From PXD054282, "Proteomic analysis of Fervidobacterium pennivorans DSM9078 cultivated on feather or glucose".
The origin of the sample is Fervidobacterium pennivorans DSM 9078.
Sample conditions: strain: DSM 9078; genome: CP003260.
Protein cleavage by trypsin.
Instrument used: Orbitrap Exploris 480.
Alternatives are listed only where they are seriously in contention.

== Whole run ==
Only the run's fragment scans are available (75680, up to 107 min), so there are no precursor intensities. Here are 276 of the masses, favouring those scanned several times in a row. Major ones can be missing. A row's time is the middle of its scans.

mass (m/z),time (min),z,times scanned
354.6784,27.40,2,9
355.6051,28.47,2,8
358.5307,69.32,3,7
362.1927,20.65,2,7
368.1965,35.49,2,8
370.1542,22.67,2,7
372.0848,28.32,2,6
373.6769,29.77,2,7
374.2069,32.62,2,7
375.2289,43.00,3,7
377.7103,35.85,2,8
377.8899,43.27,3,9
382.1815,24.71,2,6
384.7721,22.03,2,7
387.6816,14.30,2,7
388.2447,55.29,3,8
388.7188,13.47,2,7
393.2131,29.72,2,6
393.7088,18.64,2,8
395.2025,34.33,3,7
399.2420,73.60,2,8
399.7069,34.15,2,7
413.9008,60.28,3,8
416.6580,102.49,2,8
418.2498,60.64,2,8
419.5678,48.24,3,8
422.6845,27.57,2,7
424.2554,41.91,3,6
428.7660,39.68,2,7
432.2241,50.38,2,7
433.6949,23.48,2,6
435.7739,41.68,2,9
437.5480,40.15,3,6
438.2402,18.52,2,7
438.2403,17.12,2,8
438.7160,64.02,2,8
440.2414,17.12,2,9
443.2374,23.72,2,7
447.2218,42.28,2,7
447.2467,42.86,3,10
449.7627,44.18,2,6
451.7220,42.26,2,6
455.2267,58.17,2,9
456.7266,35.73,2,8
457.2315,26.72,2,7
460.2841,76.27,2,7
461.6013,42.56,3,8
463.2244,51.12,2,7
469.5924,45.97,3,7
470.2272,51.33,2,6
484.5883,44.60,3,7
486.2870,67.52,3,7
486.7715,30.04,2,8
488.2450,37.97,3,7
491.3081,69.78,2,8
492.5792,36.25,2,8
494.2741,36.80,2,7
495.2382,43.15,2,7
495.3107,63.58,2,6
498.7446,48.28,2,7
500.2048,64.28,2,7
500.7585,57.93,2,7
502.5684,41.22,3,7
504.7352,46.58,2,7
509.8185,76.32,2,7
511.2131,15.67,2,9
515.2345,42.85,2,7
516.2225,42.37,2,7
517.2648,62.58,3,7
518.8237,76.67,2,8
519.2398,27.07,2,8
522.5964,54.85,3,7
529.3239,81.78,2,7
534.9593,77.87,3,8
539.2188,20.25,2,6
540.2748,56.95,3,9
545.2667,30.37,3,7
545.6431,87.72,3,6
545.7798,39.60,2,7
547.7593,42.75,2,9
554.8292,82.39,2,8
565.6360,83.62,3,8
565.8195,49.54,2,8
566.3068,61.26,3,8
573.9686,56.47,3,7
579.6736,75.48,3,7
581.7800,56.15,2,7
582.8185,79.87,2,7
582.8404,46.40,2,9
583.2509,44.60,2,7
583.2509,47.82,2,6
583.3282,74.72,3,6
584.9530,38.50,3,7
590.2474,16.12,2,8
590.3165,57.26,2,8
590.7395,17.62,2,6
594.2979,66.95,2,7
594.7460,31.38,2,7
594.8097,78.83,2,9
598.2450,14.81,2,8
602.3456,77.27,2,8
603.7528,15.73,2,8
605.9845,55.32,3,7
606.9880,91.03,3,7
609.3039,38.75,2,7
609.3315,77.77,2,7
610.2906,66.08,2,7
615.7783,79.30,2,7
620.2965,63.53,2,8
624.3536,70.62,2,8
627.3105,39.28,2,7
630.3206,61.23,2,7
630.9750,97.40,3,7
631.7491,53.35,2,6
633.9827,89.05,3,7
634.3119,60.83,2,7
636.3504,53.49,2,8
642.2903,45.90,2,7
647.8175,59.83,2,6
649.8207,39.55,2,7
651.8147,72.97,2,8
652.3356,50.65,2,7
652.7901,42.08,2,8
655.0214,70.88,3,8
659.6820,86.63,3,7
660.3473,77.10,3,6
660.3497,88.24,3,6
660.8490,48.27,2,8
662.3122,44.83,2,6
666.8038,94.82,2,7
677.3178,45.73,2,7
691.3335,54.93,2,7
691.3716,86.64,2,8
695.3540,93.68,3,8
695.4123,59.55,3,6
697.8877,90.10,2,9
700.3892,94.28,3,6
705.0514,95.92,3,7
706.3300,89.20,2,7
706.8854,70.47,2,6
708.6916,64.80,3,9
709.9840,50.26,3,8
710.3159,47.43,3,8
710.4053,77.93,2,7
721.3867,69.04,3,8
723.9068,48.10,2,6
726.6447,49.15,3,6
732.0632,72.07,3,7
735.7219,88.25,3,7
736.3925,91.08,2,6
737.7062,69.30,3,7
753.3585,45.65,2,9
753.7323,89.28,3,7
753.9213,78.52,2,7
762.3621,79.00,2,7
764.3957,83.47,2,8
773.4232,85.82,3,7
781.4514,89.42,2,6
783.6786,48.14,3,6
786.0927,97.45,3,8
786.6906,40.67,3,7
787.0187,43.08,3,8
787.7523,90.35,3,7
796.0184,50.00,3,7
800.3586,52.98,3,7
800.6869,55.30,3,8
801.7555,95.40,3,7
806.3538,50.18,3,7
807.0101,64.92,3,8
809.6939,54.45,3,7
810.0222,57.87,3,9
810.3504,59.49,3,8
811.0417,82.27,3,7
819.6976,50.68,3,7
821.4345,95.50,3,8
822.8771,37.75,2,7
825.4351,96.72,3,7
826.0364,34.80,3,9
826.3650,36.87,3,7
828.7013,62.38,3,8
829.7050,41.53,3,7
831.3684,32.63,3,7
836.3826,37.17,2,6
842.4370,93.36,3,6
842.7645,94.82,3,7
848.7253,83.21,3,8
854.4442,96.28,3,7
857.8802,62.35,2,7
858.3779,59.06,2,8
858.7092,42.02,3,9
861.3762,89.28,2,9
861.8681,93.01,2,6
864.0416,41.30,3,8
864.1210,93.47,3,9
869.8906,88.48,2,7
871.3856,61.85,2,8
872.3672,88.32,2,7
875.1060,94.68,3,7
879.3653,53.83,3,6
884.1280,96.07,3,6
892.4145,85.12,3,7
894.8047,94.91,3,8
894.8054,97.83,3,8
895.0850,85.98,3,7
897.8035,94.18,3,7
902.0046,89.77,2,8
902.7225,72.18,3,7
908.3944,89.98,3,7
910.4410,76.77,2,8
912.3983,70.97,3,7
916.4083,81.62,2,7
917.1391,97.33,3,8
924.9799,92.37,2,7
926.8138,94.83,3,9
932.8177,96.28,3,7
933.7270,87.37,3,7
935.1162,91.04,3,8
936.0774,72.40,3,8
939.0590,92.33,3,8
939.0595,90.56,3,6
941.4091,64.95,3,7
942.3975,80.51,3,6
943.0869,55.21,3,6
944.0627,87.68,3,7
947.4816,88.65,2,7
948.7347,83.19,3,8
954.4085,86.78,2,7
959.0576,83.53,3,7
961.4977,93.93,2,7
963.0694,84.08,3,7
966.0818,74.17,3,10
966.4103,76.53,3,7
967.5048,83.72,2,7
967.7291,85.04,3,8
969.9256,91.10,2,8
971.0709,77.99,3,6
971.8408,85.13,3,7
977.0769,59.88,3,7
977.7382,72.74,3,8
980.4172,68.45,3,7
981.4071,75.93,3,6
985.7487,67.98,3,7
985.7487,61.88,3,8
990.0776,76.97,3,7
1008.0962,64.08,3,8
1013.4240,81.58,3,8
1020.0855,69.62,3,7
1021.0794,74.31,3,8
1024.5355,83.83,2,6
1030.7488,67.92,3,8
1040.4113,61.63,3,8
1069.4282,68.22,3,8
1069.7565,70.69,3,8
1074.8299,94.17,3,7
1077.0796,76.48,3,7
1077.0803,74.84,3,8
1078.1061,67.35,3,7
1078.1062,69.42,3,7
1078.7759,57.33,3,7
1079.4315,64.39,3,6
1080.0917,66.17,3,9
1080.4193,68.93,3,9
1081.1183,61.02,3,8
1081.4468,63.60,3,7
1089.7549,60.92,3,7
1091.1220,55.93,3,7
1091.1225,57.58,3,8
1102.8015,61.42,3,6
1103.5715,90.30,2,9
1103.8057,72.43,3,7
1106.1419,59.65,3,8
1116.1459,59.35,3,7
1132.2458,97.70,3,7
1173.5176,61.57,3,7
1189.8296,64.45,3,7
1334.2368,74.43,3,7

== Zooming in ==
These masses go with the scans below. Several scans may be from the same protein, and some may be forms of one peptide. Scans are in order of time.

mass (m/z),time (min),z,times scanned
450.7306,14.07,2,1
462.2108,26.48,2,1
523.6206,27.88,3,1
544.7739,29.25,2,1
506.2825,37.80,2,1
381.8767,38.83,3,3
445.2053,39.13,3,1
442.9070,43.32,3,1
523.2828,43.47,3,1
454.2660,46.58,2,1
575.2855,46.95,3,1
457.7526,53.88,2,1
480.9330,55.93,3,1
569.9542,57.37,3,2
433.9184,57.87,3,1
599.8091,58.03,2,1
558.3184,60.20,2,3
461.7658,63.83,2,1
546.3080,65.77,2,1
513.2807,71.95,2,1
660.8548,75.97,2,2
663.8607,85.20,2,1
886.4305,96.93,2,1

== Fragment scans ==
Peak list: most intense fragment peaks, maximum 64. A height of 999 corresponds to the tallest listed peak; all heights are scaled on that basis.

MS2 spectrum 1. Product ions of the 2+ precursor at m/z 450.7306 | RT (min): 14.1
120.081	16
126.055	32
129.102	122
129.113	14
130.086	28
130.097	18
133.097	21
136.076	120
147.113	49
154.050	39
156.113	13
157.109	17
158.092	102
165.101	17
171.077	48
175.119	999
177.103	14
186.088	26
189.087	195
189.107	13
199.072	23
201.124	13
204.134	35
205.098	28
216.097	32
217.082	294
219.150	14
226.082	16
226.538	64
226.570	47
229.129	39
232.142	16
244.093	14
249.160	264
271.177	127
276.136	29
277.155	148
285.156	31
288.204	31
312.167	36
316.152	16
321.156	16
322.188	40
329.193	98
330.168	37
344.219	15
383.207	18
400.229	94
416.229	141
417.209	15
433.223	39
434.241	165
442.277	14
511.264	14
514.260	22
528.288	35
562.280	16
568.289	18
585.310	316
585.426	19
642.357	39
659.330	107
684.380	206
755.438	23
Fragment assignments: {"129.113": "imm(R)", "157.109": "y1-H2O", "158.092": "y1-NH3", "175.119": "y1", "186.088": "GQ internal", "189.087": "a2", "199.072": "b2-H2O", "217.082": "b2", "232.142": "y2", "285.156": "VGQ internal", "312.167": "y3-NH3", "316.152": "b3", "329.193": "y3", "383.207": "y4-NH3", "400.229": "y4", "511.264": "y5-NH3", "528.288": "y5", "568.289": "y6-NH3", "585.310": "y6", "684.380": "y7"}
Sequences that fit:
#1 SEVGQAPGR (0.99)
From: Diguanylate cyclase (GGDEF) domain-containing protein (Ferpe_0784, H9UBK8)

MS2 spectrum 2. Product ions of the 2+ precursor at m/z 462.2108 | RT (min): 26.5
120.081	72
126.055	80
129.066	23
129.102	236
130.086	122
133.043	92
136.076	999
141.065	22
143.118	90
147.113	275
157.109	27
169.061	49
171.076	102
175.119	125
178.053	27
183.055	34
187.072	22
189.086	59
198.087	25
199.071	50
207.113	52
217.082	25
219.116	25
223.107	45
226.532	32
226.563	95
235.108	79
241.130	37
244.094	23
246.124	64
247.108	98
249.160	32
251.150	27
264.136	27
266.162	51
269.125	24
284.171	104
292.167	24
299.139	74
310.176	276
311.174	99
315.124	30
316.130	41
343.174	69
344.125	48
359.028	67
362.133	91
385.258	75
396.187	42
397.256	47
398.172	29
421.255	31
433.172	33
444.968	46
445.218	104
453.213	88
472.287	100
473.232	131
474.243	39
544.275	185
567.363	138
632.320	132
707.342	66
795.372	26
Fragment assignments: {"129.102": "y1-H2O", "130.086": "y1-NH3", "136.076": "imm(Y)", "147.113": "y1", "189.086": "a2", "199.071": "b2-H2O", "207.113": "YA-CO internal", "217.082": "b2", "235.108": "YA internal", "292.167": "y2-H2O", "310.176": "y2", "362.133": "b3-H2O", "398.172": "YAY internal", "433.172": "b4-H2O", "544.275": "y4", "707.342": "y5"}
Sequences that fit:
#1 ESYAYYK (0.99)
From: Diguanylate cyclase (GGDEF) domain-containing protein (Ferpe_0784, H9UBK8)

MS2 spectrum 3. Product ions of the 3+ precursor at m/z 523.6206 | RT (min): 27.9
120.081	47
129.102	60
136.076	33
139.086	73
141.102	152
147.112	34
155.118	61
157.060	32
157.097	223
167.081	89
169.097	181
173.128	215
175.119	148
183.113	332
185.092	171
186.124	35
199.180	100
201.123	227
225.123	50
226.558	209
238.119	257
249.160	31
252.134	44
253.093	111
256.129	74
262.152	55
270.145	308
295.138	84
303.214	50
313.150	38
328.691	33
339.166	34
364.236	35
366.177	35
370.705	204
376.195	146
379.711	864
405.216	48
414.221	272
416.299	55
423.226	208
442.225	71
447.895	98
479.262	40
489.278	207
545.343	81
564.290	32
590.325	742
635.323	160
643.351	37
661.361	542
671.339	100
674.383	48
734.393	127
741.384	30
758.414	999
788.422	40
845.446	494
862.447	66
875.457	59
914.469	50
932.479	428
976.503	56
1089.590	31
Fragment assignments: {"175.119": "y1", "199.180": "a2", "303.214": "y2", "328.691": "y5-H2O++", "364.236": "b3", "416.299": "y3", "447.895": "y11+++", "479.262": "b4", "545.343": "y4", "671.339": "y11++", "674.383": "y5", "788.422": "y6", "875.457": "y7", "976.503": "y8", "1089.590": "y9"}
Sequences that fit:
#1 IIHDLTSNEELKR isolated at M+1 (0.90)
From: Diguanylate cyclase (GGDEF) domain-containing protein (Ferpe_0784, H9UBK8)

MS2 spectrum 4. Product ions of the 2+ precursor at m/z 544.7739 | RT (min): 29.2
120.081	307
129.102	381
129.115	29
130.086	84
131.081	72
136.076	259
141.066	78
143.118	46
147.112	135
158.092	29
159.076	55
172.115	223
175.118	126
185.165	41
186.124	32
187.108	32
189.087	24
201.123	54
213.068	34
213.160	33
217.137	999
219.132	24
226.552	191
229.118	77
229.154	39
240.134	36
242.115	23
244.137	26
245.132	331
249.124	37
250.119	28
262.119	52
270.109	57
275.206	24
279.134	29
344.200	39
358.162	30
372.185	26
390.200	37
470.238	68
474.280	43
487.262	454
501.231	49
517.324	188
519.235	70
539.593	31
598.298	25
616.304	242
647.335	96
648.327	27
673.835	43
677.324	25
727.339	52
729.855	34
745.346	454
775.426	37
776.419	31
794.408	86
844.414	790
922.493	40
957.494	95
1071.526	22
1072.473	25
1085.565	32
Fragment assignments: {"129.115": "imm(R)", "158.092": "y1-NH3", "175.118": "y1", "185.165": "IV-CO internal", "201.123": "VE-CO internal", "213.160": "IV internal", "217.137": "a2", "229.118": "VE internal", "244.137": "y4++", "245.132": "b2", "344.200": "b3", "358.162": "VEE internal", "470.238": "y4-NH3", "487.262": "y4", "598.298": "y5-H2O", "616.304": "y5", "727.339": "y6-H2O", "745.346": "y6", "844.414": "y7", "957.494": "y8"}
Sequences that fit:
#1 MIVEEPSQR (0.99)
From: Diguanylate cyclase (GGDEF) domain-containing protein (Ferpe_0784, H9UBK8)
Probable co-eluting peptide: GTEFNYFKENEKK, charge 3, m/z 545.27; its peaks: y1 147.112, b2 159.076, y2 275.206, y5 647.335, y6 775.426, y7 922.493, y8 1085.565

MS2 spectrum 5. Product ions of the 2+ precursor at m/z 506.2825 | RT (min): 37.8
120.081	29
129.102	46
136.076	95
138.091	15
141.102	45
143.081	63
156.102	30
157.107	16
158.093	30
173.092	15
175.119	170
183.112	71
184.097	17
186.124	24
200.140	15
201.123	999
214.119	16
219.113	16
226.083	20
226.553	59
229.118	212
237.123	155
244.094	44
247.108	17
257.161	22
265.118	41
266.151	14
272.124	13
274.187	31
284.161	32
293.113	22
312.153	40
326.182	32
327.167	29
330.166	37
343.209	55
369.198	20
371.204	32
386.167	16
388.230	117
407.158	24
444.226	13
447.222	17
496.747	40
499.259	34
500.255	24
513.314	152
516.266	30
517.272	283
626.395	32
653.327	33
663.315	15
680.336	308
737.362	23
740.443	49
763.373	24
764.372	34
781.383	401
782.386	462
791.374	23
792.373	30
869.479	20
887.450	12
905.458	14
Fragment assignments: {"143.081": "b2", "157.107": "y1-H2O", "158.093": "y1-NH3", "175.119": "y1", "257.161": "y5++", "272.124": "b3", "326.182": "y3-NH3", "343.209": "y3", "386.167": "b4", "513.314": "y5", "626.395": "y6", "740.443": "y7", "869.479": "y8"}
Sequences that fit:
#1 AAENIGLPAR (0.90)
From: Diguanylate cyclase (GGDEF) domain-containing protein (Ferpe_0784, H9UBK8)

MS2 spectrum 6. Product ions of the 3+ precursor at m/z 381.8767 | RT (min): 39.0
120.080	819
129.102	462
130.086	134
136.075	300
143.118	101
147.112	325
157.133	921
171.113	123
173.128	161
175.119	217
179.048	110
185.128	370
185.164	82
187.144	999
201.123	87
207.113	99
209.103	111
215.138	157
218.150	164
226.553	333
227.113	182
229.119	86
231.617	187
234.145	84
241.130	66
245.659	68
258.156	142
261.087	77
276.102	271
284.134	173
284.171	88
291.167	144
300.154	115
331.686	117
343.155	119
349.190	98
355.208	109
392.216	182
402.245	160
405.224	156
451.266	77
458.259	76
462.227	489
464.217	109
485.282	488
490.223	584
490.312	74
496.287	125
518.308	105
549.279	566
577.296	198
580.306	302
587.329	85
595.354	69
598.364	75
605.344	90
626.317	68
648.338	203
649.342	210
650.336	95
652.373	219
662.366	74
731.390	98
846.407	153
Fragment assignments: {"120.080": "imm(F)", "129.102": "y1-H2O", "130.086": "y1-NH3", "147.112": "y1", "234.145": "y2", "241.130": "b2-NH3", "258.156": "b2", "291.167": "y3", "392.216": "y4", "405.224": "b3", "490.312": "a4", "518.308": "b4", "587.329": "b5-H2O", "605.344": "b5", "626.317": "y6"}
Sequences that fit:
#1 TRFISFTGSK (0.90)
From: L-glutamate gamma-semialdehyde dehydrogenase (Ferpe_1995, H9UEV0)

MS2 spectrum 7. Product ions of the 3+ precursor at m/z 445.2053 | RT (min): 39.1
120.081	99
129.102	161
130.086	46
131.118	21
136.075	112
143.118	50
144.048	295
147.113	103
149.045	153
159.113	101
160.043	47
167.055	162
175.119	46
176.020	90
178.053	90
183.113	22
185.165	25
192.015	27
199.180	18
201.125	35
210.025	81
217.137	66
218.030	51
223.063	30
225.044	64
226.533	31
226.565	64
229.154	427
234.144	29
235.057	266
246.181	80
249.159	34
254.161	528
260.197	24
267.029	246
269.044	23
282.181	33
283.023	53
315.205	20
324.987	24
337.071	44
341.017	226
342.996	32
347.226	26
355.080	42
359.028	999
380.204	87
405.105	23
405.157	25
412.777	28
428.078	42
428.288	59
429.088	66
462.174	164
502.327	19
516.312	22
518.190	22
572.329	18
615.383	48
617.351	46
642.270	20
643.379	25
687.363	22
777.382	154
Fragment assignments: {"120.081": "imm(F)", "159.113": "a2", "175.119": "y1", "572.329": "y4", "687.363": "y5"}
Sequences that fit:
#1 SVEDSEDFHLR (0.35)
#2 other (0.65)
From: Diguanylate cyclase (GGDEF) domain-containing protein (Ferpe_0784, H9UBK8), if the peptide is right

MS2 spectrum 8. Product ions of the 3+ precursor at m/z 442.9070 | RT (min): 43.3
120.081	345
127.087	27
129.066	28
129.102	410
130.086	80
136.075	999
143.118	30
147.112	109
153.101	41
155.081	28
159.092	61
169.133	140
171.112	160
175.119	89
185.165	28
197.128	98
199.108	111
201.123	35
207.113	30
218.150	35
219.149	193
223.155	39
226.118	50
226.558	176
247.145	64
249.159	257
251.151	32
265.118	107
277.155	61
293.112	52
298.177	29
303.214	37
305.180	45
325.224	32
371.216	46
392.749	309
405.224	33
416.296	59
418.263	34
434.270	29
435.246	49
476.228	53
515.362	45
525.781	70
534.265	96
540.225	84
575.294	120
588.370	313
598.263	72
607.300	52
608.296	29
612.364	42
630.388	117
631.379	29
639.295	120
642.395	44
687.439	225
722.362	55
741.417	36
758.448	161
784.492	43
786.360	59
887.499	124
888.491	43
Fragment assignments: {"129.102": "y1-H2O", "130.086": "y1-NH3", "136.075": "imm(Y)", "147.112": "y1", "249.159": "a2", "277.155": "b2", "303.214": "y2", "371.216": "y6-NH3++", "416.296": "y3", "435.246": "y7-H2O++", "515.362": "y4", "525.781": "y8++", "630.388": "y5", "741.417": "y6-NH3", "758.448": "y6", "887.499": "y7"}
Sequences that fit:
#1 YLYEQDVLRK (0.99)
From: Diguanylate cyclase (GGDEF) domain-containing protein (Ferpe_0784, H9UBK8)

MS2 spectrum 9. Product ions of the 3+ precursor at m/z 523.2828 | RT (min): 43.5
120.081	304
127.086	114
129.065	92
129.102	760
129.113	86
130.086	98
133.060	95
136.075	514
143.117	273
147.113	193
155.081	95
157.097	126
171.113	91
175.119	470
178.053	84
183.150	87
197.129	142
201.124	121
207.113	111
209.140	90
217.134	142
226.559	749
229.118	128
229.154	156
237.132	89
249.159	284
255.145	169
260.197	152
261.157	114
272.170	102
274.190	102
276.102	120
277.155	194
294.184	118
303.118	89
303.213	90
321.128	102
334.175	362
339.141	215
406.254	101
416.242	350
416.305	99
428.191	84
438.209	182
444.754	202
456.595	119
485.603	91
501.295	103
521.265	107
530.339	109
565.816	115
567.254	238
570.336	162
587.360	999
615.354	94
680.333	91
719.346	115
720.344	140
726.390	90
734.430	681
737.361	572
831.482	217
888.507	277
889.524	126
Fragment assignments: {"120.081": "imm(F)", "127.086": "GP-CO internal", "129.113": "imm(R)", "143.117": "LG-CO internal", "155.081": "GP internal", "171.113": "LG internal", "175.119": "y1", "201.124": "VE-CO internal", "209.140": "HV-CO internal", "229.118": "VE internal", "237.132": "HV internal", "294.184": "y5++", "303.213": "y2", "321.128": "b3-H2O", "339.141": "b3", "416.242": "y7++", "416.305": "y3", "438.209": "b4", "444.754": "y8++", "501.295": "y9++", "530.339": "y4", "565.816": "y10++", "567.254": "b5", "570.336": "y5-NH3", "587.360": "y5", "615.354": "y11++", "680.333": "b6", "719.346": "b7-H2O", "734.430": "y6", "737.361": "b7", "831.482": "y7", "888.507": "y8"}
Sequences that fit:
#1 NSHVELGPFGNLKR (0.99)
From: Diguanylate cyclase (GGDEF) domain-containing protein (Ferpe_0784, H9UBK8)

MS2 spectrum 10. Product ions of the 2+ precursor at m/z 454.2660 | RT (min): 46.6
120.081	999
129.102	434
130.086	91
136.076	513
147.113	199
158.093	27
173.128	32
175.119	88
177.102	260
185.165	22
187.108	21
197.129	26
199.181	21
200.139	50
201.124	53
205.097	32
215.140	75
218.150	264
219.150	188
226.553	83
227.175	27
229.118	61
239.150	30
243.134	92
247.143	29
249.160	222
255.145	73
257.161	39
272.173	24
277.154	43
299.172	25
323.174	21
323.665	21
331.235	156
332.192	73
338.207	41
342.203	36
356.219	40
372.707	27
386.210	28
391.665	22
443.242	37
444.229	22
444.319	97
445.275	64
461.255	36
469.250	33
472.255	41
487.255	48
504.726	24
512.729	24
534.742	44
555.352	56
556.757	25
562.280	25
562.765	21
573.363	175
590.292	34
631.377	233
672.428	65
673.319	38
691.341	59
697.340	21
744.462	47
Fragment assignments: {"129.102": "y1-H2O", "130.086": "y1-NH3", "136.076": "imm(Y)", "147.113": "y1", "249.160": "a2", "257.161": "y2-H2O", "277.154": "b2", "299.172": "LGQ internal", "332.192": "y3", "445.275": "y4", "631.377": "y6", "744.462": "y7"}
Sequences that fit:
#1 YLSVLGQK (0.98)
From: Diguanylate cyclase (GGDEF) domain-containing protein (Ferpe_0784, H9UBK8)
Probable co-eluting peptide: GFKQETVEILAK, charge 3, m/z 454.92; its peaks: b2 205.097, y2 218.150, y3 331.235, y4 444.319, y5 573.363, b5 590.292, y6 672.428, b6 691.341

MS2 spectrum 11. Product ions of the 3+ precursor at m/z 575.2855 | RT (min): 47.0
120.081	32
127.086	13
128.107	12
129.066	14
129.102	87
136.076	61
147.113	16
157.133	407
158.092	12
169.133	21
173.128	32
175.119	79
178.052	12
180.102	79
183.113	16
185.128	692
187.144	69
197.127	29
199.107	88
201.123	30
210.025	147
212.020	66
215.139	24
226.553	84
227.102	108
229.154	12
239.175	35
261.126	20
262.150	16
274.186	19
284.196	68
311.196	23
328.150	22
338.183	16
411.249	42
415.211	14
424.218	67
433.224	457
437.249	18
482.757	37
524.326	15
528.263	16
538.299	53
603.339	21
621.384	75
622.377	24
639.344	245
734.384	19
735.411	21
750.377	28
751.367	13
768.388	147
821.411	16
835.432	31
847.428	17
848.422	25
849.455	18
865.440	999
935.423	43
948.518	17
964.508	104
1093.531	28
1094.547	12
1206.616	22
Fragment assignments: {"158.092": "y1-NH3", "175.119": "y1", "197.127": "b2-CH4SO", "261.126": "b2", "274.186": "y2", "311.196": "y5++", "411.249": "y3", "524.326": "y4", "621.384": "y5", "849.455": "y7", "1093.531": "y9", "1206.616": "y10"}
Sequences that fit:
#1 IM[+15.9949]EQLDENNPLHVR (0.90)
From: Diguanylate cyclase (GGDEF) domain-containing protein (Ferpe_0784, H9UBK8)

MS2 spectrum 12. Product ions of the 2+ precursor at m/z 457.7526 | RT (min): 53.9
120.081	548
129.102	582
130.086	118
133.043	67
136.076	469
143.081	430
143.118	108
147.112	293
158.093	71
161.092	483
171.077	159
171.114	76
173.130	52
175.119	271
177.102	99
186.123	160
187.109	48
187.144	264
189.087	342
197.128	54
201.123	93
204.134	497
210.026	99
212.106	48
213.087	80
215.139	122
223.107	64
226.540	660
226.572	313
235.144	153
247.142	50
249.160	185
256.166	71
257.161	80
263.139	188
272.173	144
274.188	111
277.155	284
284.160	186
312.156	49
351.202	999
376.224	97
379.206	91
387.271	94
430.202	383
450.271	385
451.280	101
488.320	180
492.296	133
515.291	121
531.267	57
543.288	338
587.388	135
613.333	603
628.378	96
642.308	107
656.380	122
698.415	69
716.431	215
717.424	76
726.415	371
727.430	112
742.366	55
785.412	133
Fragment assignments: {"120.081": "imm(F)", "129.102": "y1-H2O", "130.086": "y1-NH3", "136.076": "imm(Y)", "147.112": "y1", "161.092": "a2", "171.077": "b2-H2O", "186.123": "y2-H2O", "187.109": "y2-NH3", "187.144": "TI-CO internal", "189.087": "b2", "197.128": "TI-H2O internal", "204.134": "y2", "215.139": "TI internal", "235.144": "YV-CO internal", "247.142": "VF internal", "249.160": "IY-CO internal", "263.139": "YV internal", "277.155": "IY internal", "284.160": "b3-H2O", "351.202": "y3", "376.224": "IYV internal", "450.271": "y4", "613.333": "y5", "726.415": "y6"}
Sequences that fit:
#1 STIYVFGK (0.99)
From: Diguanylate cyclase (GGDEF) domain-containing protein (Ferpe_0784, H9UBK8)
Probable co-eluting peptide: RGSEIIEVTIVR, charge 3, m/z 457.94; its peaks: y1 175.119, y2 274.188, y3 387.271, b4 430.202, y4 488.320, b5 543.288, y5 587.388, y6 716.431, b7 785.412

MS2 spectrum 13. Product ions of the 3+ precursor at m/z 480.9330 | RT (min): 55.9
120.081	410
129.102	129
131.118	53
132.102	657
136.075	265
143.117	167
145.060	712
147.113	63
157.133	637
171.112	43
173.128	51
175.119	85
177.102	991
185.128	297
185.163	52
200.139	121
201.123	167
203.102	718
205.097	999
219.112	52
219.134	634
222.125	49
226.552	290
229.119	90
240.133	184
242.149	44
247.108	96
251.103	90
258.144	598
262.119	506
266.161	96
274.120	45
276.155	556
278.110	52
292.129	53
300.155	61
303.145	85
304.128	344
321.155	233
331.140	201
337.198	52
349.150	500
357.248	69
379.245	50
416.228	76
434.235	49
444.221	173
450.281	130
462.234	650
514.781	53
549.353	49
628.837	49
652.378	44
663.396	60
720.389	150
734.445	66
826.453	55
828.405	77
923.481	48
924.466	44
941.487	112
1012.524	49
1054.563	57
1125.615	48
Fragment assignments: {"136.075": "imm(Y)", "157.133": "a2", "185.128": "b2", "203.102": "y2", "514.781": "y9++", "628.837": "y11++", "652.378": "y6", "1125.615": "b10"}
Sequences that fit:
#1 LALDYNVAHKLPS (0.55)
#2 other (0.45)
From: Diguanylate cyclase (GGDEF) domain-containing protein (Ferpe_0784, H9UBK8), if the peptide is right

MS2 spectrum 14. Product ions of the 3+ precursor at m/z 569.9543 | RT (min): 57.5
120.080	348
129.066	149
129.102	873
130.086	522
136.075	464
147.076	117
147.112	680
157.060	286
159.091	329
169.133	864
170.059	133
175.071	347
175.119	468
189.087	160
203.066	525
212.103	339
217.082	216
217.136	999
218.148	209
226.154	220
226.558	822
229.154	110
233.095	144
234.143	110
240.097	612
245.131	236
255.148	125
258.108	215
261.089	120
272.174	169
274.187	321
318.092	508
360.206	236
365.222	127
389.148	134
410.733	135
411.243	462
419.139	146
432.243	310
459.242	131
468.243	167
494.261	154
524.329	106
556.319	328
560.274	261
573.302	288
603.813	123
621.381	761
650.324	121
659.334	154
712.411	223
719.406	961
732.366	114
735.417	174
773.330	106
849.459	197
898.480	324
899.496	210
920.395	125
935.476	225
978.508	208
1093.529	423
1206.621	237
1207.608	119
Against scan 11, the neutral mass is about 15.99 Da lighter. The peaks in common include scan 11's y1, y2, y3, y4, y5, y7, y9 and y10. Shifted by that mass: scan 11's b2 to 245.131.
Fragment assignments: {"175.119": "y1", "217.136": "a2", "245.131": "b2", "274.187": "y2", "389.148": "MEQ internal", "411.243": "y3", "524.329": "y4", "603.813": "y10++", "621.381": "y5", "659.334": "y11-NH3++", "732.366": "y12++", "735.417": "y6", "849.459": "y7", "978.508": "y8", "1093.529": "y9", "1206.621": "y10"}
Sequences that fit:
#1 IMEQLDENNPLHVR (0.99)
From: Diguanylate cyclase (GGDEF) domain-containing protein (Ferpe_0784, H9UBK8)

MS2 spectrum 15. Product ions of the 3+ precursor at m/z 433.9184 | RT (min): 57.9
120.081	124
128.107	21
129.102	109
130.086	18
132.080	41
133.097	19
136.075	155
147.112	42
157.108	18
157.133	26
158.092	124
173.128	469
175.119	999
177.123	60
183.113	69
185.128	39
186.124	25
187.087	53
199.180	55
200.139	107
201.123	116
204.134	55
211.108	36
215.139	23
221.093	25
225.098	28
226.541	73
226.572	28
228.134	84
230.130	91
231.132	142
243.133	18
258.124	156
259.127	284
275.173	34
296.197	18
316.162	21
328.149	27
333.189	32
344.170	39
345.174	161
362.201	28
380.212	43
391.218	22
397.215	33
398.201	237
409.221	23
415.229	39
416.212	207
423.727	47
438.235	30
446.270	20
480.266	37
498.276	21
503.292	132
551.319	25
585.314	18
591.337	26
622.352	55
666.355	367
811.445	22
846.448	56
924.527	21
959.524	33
Fragment assignments: {"129.102": "y1-H2O", "130.086": "y1-NH3", "136.075": "imm(Y)", "147.112": "y1", "186.124": "y2-H2O", "200.139": "a2", "204.134": "y2", "211.108": "b2-NH3", "228.134": "b2", "275.173": "y3", "380.212": "y7++", "423.727": "y8++", "438.235": "y4", "480.266": "y9++", "551.319": "y5", "585.314": "y11-NH3++", "622.352": "y6", "846.448": "y8", "959.524": "y9"}
Sequences that fit:
#1 LNILSHALYAGK (0.99)
From: Diguanylate cyclase (GGDEF) domain-containing protein (Ferpe_0784, H9UBK8)

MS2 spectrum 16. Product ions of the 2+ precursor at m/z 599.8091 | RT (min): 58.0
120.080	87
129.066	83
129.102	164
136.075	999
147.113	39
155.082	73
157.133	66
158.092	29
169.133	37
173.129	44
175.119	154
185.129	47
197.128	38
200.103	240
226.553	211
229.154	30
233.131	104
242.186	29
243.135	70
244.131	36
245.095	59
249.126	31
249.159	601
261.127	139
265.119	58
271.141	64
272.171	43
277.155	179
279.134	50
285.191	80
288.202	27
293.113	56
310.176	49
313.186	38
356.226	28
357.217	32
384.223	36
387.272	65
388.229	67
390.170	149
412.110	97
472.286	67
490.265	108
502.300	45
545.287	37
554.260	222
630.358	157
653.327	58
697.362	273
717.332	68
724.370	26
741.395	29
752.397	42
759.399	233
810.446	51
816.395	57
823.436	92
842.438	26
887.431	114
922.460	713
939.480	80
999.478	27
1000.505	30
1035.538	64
Against scan 8, the neutral mass is about 128.10 Da lighter. Recurring here: that scan's b2. Moved by the same mass: that scan's y2 to 175.119 (y1 here), y3 to 288.202 (y2 here), y4 to 387.272 (y3 here), y5 to 502.300 (y4 here), y6 to 630.358 (y5 here).
Fragment assignments: {"136.075": "imm(Y)", "158.092": "y1-NH3", "175.119": "y1", "243.135": "y4-NH3++", "249.159": "a2", "265.119": "YE-CO internal", "277.155": "b2", "288.202": "y2", "293.113": "YE internal", "387.272": "y3", "502.300": "y4", "630.358": "y5", "741.395": "y6-H2O", "759.399": "y6", "922.460": "y7", "1035.538": "y8"}
Sequences that fit:
#1 YLYEQDVLR (0.99)
From: Diguanylate cyclase (GGDEF) domain-containing protein (Ferpe_0784, H9UBK8)

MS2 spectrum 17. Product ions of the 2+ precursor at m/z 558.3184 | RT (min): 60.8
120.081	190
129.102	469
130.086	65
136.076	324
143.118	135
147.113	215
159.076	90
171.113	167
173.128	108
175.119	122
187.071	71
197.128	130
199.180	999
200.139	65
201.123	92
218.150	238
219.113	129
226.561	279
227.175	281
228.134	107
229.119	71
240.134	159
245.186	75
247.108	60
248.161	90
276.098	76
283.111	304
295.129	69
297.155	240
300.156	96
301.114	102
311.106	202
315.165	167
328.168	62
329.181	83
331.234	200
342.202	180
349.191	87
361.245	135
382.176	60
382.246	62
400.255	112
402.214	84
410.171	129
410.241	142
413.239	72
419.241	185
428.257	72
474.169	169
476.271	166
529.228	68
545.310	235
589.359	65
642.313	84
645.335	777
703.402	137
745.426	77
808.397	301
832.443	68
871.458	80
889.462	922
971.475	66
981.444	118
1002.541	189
Fragment assignments: {"129.102": "y1-H2O", "130.086": "y1-NH3", "147.113": "y1", "199.180": "a2", "227.175": "b2", "248.161": "y2", "300.156": "LGE internal", "301.114": "GEN internal", "342.202": "IDL internal", "361.245": "y3", "413.239": "b4", "476.271": "y4", "589.359": "y5", "703.402": "y6", "832.443": "y7", "871.458": "y8-H2O", "889.462": "y8", "1002.541": "y9"}
Sequences that fit:
#1 LLGENIDLTK (0.99)
From: Diguanylate cyclase (GGDEF) domain-containing protein (Ferpe_0784, H9UBK8)

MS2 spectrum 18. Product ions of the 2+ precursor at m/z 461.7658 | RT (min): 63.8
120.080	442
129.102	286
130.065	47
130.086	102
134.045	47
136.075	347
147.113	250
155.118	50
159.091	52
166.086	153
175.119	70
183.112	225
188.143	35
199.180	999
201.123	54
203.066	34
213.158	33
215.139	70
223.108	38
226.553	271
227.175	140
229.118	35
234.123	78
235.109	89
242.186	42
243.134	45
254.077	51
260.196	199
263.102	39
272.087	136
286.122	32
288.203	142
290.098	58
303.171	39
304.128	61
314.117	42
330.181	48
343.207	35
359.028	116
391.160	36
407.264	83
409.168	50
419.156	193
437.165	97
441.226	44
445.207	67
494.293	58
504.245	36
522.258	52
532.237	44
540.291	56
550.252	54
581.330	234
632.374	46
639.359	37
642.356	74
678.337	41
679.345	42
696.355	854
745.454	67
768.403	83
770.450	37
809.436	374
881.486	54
Fragment assignments: {"120.080": "imm(F)", "129.102": "y1-H2O", "130.086": "y1-NH3", "147.113": "y1", "199.180": "a2", "201.123": "LD-CO internal", "203.066": "DS internal", "227.175": "b2", "229.118": "LD internal", "235.109": "SF internal", "242.186": "y2-H2O", "260.196": "y2", "272.087": "DSS-H2O internal", "290.098": "DSS internal", "407.264": "y3", "437.165": "DSSF internal", "494.293": "y4", "581.330": "y5", "696.355": "y6", "809.436": "y7"}
Sequences that fit:
#1 LLDSSFLK (0.50)
#2 LLDSSFIK (0.50)
These differ only by I and L, which have the same mass.
From: Diguanylate cyclase (GGDEF) domain-containing protein (Ferpe_0784, H9UBK8)

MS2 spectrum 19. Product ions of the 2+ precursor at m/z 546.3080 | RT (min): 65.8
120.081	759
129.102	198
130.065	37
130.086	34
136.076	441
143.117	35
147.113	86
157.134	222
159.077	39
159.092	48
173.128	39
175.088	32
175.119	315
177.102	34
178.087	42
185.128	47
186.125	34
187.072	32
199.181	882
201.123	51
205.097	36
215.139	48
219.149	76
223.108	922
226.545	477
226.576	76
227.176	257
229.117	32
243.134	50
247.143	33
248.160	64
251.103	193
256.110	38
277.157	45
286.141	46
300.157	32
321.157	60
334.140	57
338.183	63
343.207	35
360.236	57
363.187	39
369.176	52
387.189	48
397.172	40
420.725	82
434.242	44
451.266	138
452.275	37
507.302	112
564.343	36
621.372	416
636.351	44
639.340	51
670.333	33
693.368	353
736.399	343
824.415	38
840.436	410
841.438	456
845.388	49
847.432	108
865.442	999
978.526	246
Fragment assignments: {"136.076": "imm(Y)", "175.119": "y1", "199.181": "a2", "215.139": "LE-CO internal", "227.176": "b2", "243.134": "LE internal", "277.157": "LY internal", "286.141": "DGI internal", "321.157": "y2-NH3", "338.183": "y2", "434.242": "y3-NH3", "451.266": "y3", "621.372": "y5", "736.399": "y6", "847.432": "y7-H2O", "865.442": "y7", "978.526": "y8"}
Sequences that fit:
#1 LLEDGILYR (0.99)
From: Diguanylate cyclase (GGDEF) domain-containing protein (Ferpe_0784, H9UBK8)

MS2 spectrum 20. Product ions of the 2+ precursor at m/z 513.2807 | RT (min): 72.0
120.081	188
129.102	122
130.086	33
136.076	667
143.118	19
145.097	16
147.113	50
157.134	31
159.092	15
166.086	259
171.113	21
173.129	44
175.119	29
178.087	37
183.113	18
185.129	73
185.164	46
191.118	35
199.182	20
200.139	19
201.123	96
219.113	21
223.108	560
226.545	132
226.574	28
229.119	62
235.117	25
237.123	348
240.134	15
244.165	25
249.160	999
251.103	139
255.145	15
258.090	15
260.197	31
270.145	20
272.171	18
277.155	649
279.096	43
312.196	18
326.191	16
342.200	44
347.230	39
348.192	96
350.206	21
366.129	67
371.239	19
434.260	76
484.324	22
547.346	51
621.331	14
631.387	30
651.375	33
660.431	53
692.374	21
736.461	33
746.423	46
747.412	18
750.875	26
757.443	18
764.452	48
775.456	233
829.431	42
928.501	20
Fragment assignments: {"129.102": "y1-H2O", "130.086": "y1-NH3", "136.076": "imm(Y)", "147.113": "y1", "223.108": "a2", "251.103": "b2", "260.197": "y2", "342.200": "DLL internal", "347.230": "y3", "366.129": "b3", "434.260": "y4", "547.346": "y5", "660.431": "y6", "757.443": "y7-H2O", "775.456": "y7"}
Sequences that fit:
#1 SYDLLSSLK (0.99)
From: Diguanylate cyclase (GGDEF) domain-containing protein (Ferpe_0784, H9UBK8)

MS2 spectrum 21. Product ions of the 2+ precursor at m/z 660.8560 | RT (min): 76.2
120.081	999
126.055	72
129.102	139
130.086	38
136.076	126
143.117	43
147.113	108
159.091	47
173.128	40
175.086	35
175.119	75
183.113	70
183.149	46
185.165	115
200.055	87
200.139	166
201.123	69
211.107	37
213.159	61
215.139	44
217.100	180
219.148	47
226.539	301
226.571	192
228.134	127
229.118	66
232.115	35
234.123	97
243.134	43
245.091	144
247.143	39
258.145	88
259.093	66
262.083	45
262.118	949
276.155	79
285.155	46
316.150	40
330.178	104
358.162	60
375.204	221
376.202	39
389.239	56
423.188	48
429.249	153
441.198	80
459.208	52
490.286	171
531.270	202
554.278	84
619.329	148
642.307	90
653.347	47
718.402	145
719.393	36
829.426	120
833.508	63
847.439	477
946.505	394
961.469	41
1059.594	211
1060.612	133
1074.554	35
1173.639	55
Fragment assignments: {"120.081": "imm(F)", "129.102": "y1-H2O", "130.086": "y1-NH3", "147.113": "y1", "185.165": "LV-CO internal", "200.139": "NL-CO internal", "201.123": "VE-CO internal", "211.107": "VE-H2O internal", "213.159": "LV internal", "215.139": "TL internal", "228.134": "NL internal", "229.118": "VE internal", "234.123": "a2", "243.134": "LE internal", "245.091": "b2-NH3", "258.145": "y2-H2O", "262.118": "b2", "276.155": "y2", "358.162": "EVE internal", "375.204": "b3", "389.239": "y3", "459.208": "EVET internal", "490.286": "y4", "619.329": "y5", "718.402": "y6", "829.426": "y7-H2O", "847.439": "y7", "946.505": "y8", "1059.594": "y9", "1173.639": "y10"}
Sequences that fit:
#1 FNLVEVETLEK (0.99)
From: Diguanylate cyclase (GGDEF) domain-containing protein (Ferpe_0784, H9UBK8)

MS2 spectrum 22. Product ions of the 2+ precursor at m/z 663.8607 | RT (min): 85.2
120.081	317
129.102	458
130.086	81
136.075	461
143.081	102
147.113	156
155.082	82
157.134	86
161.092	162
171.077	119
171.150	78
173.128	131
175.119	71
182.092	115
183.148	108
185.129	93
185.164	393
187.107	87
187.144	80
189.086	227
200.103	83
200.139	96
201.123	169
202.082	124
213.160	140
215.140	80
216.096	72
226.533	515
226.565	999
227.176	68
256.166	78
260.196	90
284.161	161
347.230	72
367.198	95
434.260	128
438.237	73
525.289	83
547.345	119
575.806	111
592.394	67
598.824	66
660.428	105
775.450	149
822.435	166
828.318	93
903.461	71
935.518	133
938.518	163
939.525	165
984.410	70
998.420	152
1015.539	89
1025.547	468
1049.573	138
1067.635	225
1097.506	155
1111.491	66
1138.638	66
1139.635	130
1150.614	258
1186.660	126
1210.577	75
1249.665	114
Compared with scan 20, the neutral mass is about 301.16 Da heavier. Recurring here: that scan's y1, y2, y3, y4, y5, y6 and y7.
Fragment assignments: {"129.102": "y1-H2O", "130.086": "y1-NH3", "136.075": "imm(Y)", "147.113": "y1", "161.092": "a2", "171.077": "b2-H2O", "189.086": "b2", "260.196": "y2", "284.161": "b3-H2O", "347.230": "y3", "434.260": "y4", "547.345": "y5", "660.428": "y6", "775.450": "y7", "938.518": "y8", "939.525": "y8 isotope", "1025.547": "y9", "1138.638": "y10"}
Sequences that fit:
#1 STLSYDLLSSLK (0.99)
From: Diguanylate cyclase (GGDEF) domain-containing protein (Ferpe_0784, H9UBK8)

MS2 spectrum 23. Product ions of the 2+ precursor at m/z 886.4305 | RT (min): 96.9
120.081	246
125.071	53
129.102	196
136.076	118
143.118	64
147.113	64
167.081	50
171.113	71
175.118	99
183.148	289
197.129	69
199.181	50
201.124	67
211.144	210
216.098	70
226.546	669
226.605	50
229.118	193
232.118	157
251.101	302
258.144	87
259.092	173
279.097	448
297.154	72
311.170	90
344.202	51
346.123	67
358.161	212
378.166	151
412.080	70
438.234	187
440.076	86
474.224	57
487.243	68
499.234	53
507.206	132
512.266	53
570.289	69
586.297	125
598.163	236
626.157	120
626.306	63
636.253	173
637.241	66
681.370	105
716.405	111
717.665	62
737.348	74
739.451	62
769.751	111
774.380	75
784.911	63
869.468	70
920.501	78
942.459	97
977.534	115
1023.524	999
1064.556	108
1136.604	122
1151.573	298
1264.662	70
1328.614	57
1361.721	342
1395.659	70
Fragment assignments: {"120.081": "imm(F)", "129.102": "y1-H2O", "136.076": "imm(Y)", "147.113": "y1", "251.101": "a2", "279.097": "b2", "358.161": "VEE internal", "378.166": "b3", "438.234": "y4", "507.206": "b4", "512.266": "y9++", "586.297": "PFQNV internal", "636.253": "b5", "1023.524": "y9", "1136.604": "y10"}
Sequences that fit:
#1 DYVEEIPFQNVFGSK (0.99)
From: Diguanylate cyclase (GGDEF) domain-containing protein (Ferpe_0784, H9UBK8)

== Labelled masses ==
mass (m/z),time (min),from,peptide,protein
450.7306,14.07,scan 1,SEVGQAPGR,Diguanylate cyclase (GGDEF) domain-containing protein (H9UBK8)
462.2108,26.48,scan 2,ESYAYYK,Diguanylate cyclase (GGDEF) domain-containing protein (H9UBK8)
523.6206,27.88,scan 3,IIHDLTSNEELKR isolated at M+1,Diguanylate cyclase (GGDEF) domain-containing protein (H9UBK8)
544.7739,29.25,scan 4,MIVEEPSQR,Diguanylate cyclase (GGDEF) domain-containing protein (H9UBK8)
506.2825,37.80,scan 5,AAENIGLPAR,Diguanylate cyclase (GGDEF) domain-containing protein (H9UBK8)
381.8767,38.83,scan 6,TRFISFTGSK,L-glutamate gamma-semialdehyde dehydrogenase (H9UEV0)
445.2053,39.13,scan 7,SVEDSEDFHLR (only a guess),"Diguanylate cyclase (GGDEF) domain-containing protein (H9UBK8), if the peptide is right"
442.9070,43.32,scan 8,YLYEQDVLRK,Diguanylate cyclase (GGDEF) domain-containing protein (H9UBK8)
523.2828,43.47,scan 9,NSHVELGPFGNLKR,Diguanylate cyclase (GGDEF) domain-containing protein (H9UBK8)
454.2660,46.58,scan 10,YLSVLGQK,Diguanylate cyclase (GGDEF) domain-containing protein (H9UBK8)
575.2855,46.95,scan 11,IM[+15.9949]EQLDENNPLHVR,Diguanylate cyclase (GGDEF) domain-containing protein (H9UBK8)
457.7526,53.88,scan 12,STIYVFGK,Diguanylate cyclase (GGDEF) domain-containing protein (H9UBK8)
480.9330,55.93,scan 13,LALDYNVAHKLPS (uncertain),"Diguanylate cyclase (GGDEF) domain-containing protein (H9UBK8), if the peptide is right"
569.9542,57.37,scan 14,IMEQLDENNPLHVR,Diguanylate cyclase (GGDEF) domain-containing protein (H9UBK8)
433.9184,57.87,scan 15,LNILSHALYAGK,Diguanylate cyclase (GGDEF) domain-containing protein (H9UBK8)
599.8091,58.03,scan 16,YLYEQDVLR,Diguanylate cyclase (GGDEF) domain-containing protein (H9UBK8)
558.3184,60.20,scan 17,LLGENIDLTK,Diguanylate cyclase (GGDEF) domain-containing protein (H9UBK8)
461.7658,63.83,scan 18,LLDSSFLK (I or L uncertain),Diguanylate cyclase (GGDEF) domain-containing protein (H9UBK8)
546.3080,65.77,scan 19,LLEDGILYR,Diguanylate cyclase (GGDEF) domain-containing protein (H9UBK8)
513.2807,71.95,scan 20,SYDLLSSLK,Diguanylate cyclase (GGDEF) domain-containing protein (H9UBK8)
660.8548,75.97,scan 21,FNLVEVETLEK,Diguanylate cyclase (GGDEF) domain-containing protein (H9UBK8)
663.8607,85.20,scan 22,STLSYDLLSSLK,Diguanylate cyclase (GGDEF) domain-containing protein (H9UBK8)
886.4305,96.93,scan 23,DYVEEIPFQNVFGSK,Diguanylate cyclase (GGDEF) domain-containing protein (H9UBK8)

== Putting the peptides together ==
- Scans 1, 2, 3, 4, 5, 8, 9, 10, 11, 12, 14, 15, 16, 17, 18, 19, 20, 21, 22 and 23: 19 peptides of Diguanylate cyclase (GGDEF) domain-containing protein (Ferpe_0784, H9UBK8). These scans cover residues 162-182, 187-210, 384-391, 419-428, 463-500, 591-597, 646-659, 666-674, 684-697, 764-773, 779-790 and 1017-1028 of its 1316 residues. Scans 7 and 13 may belong here too.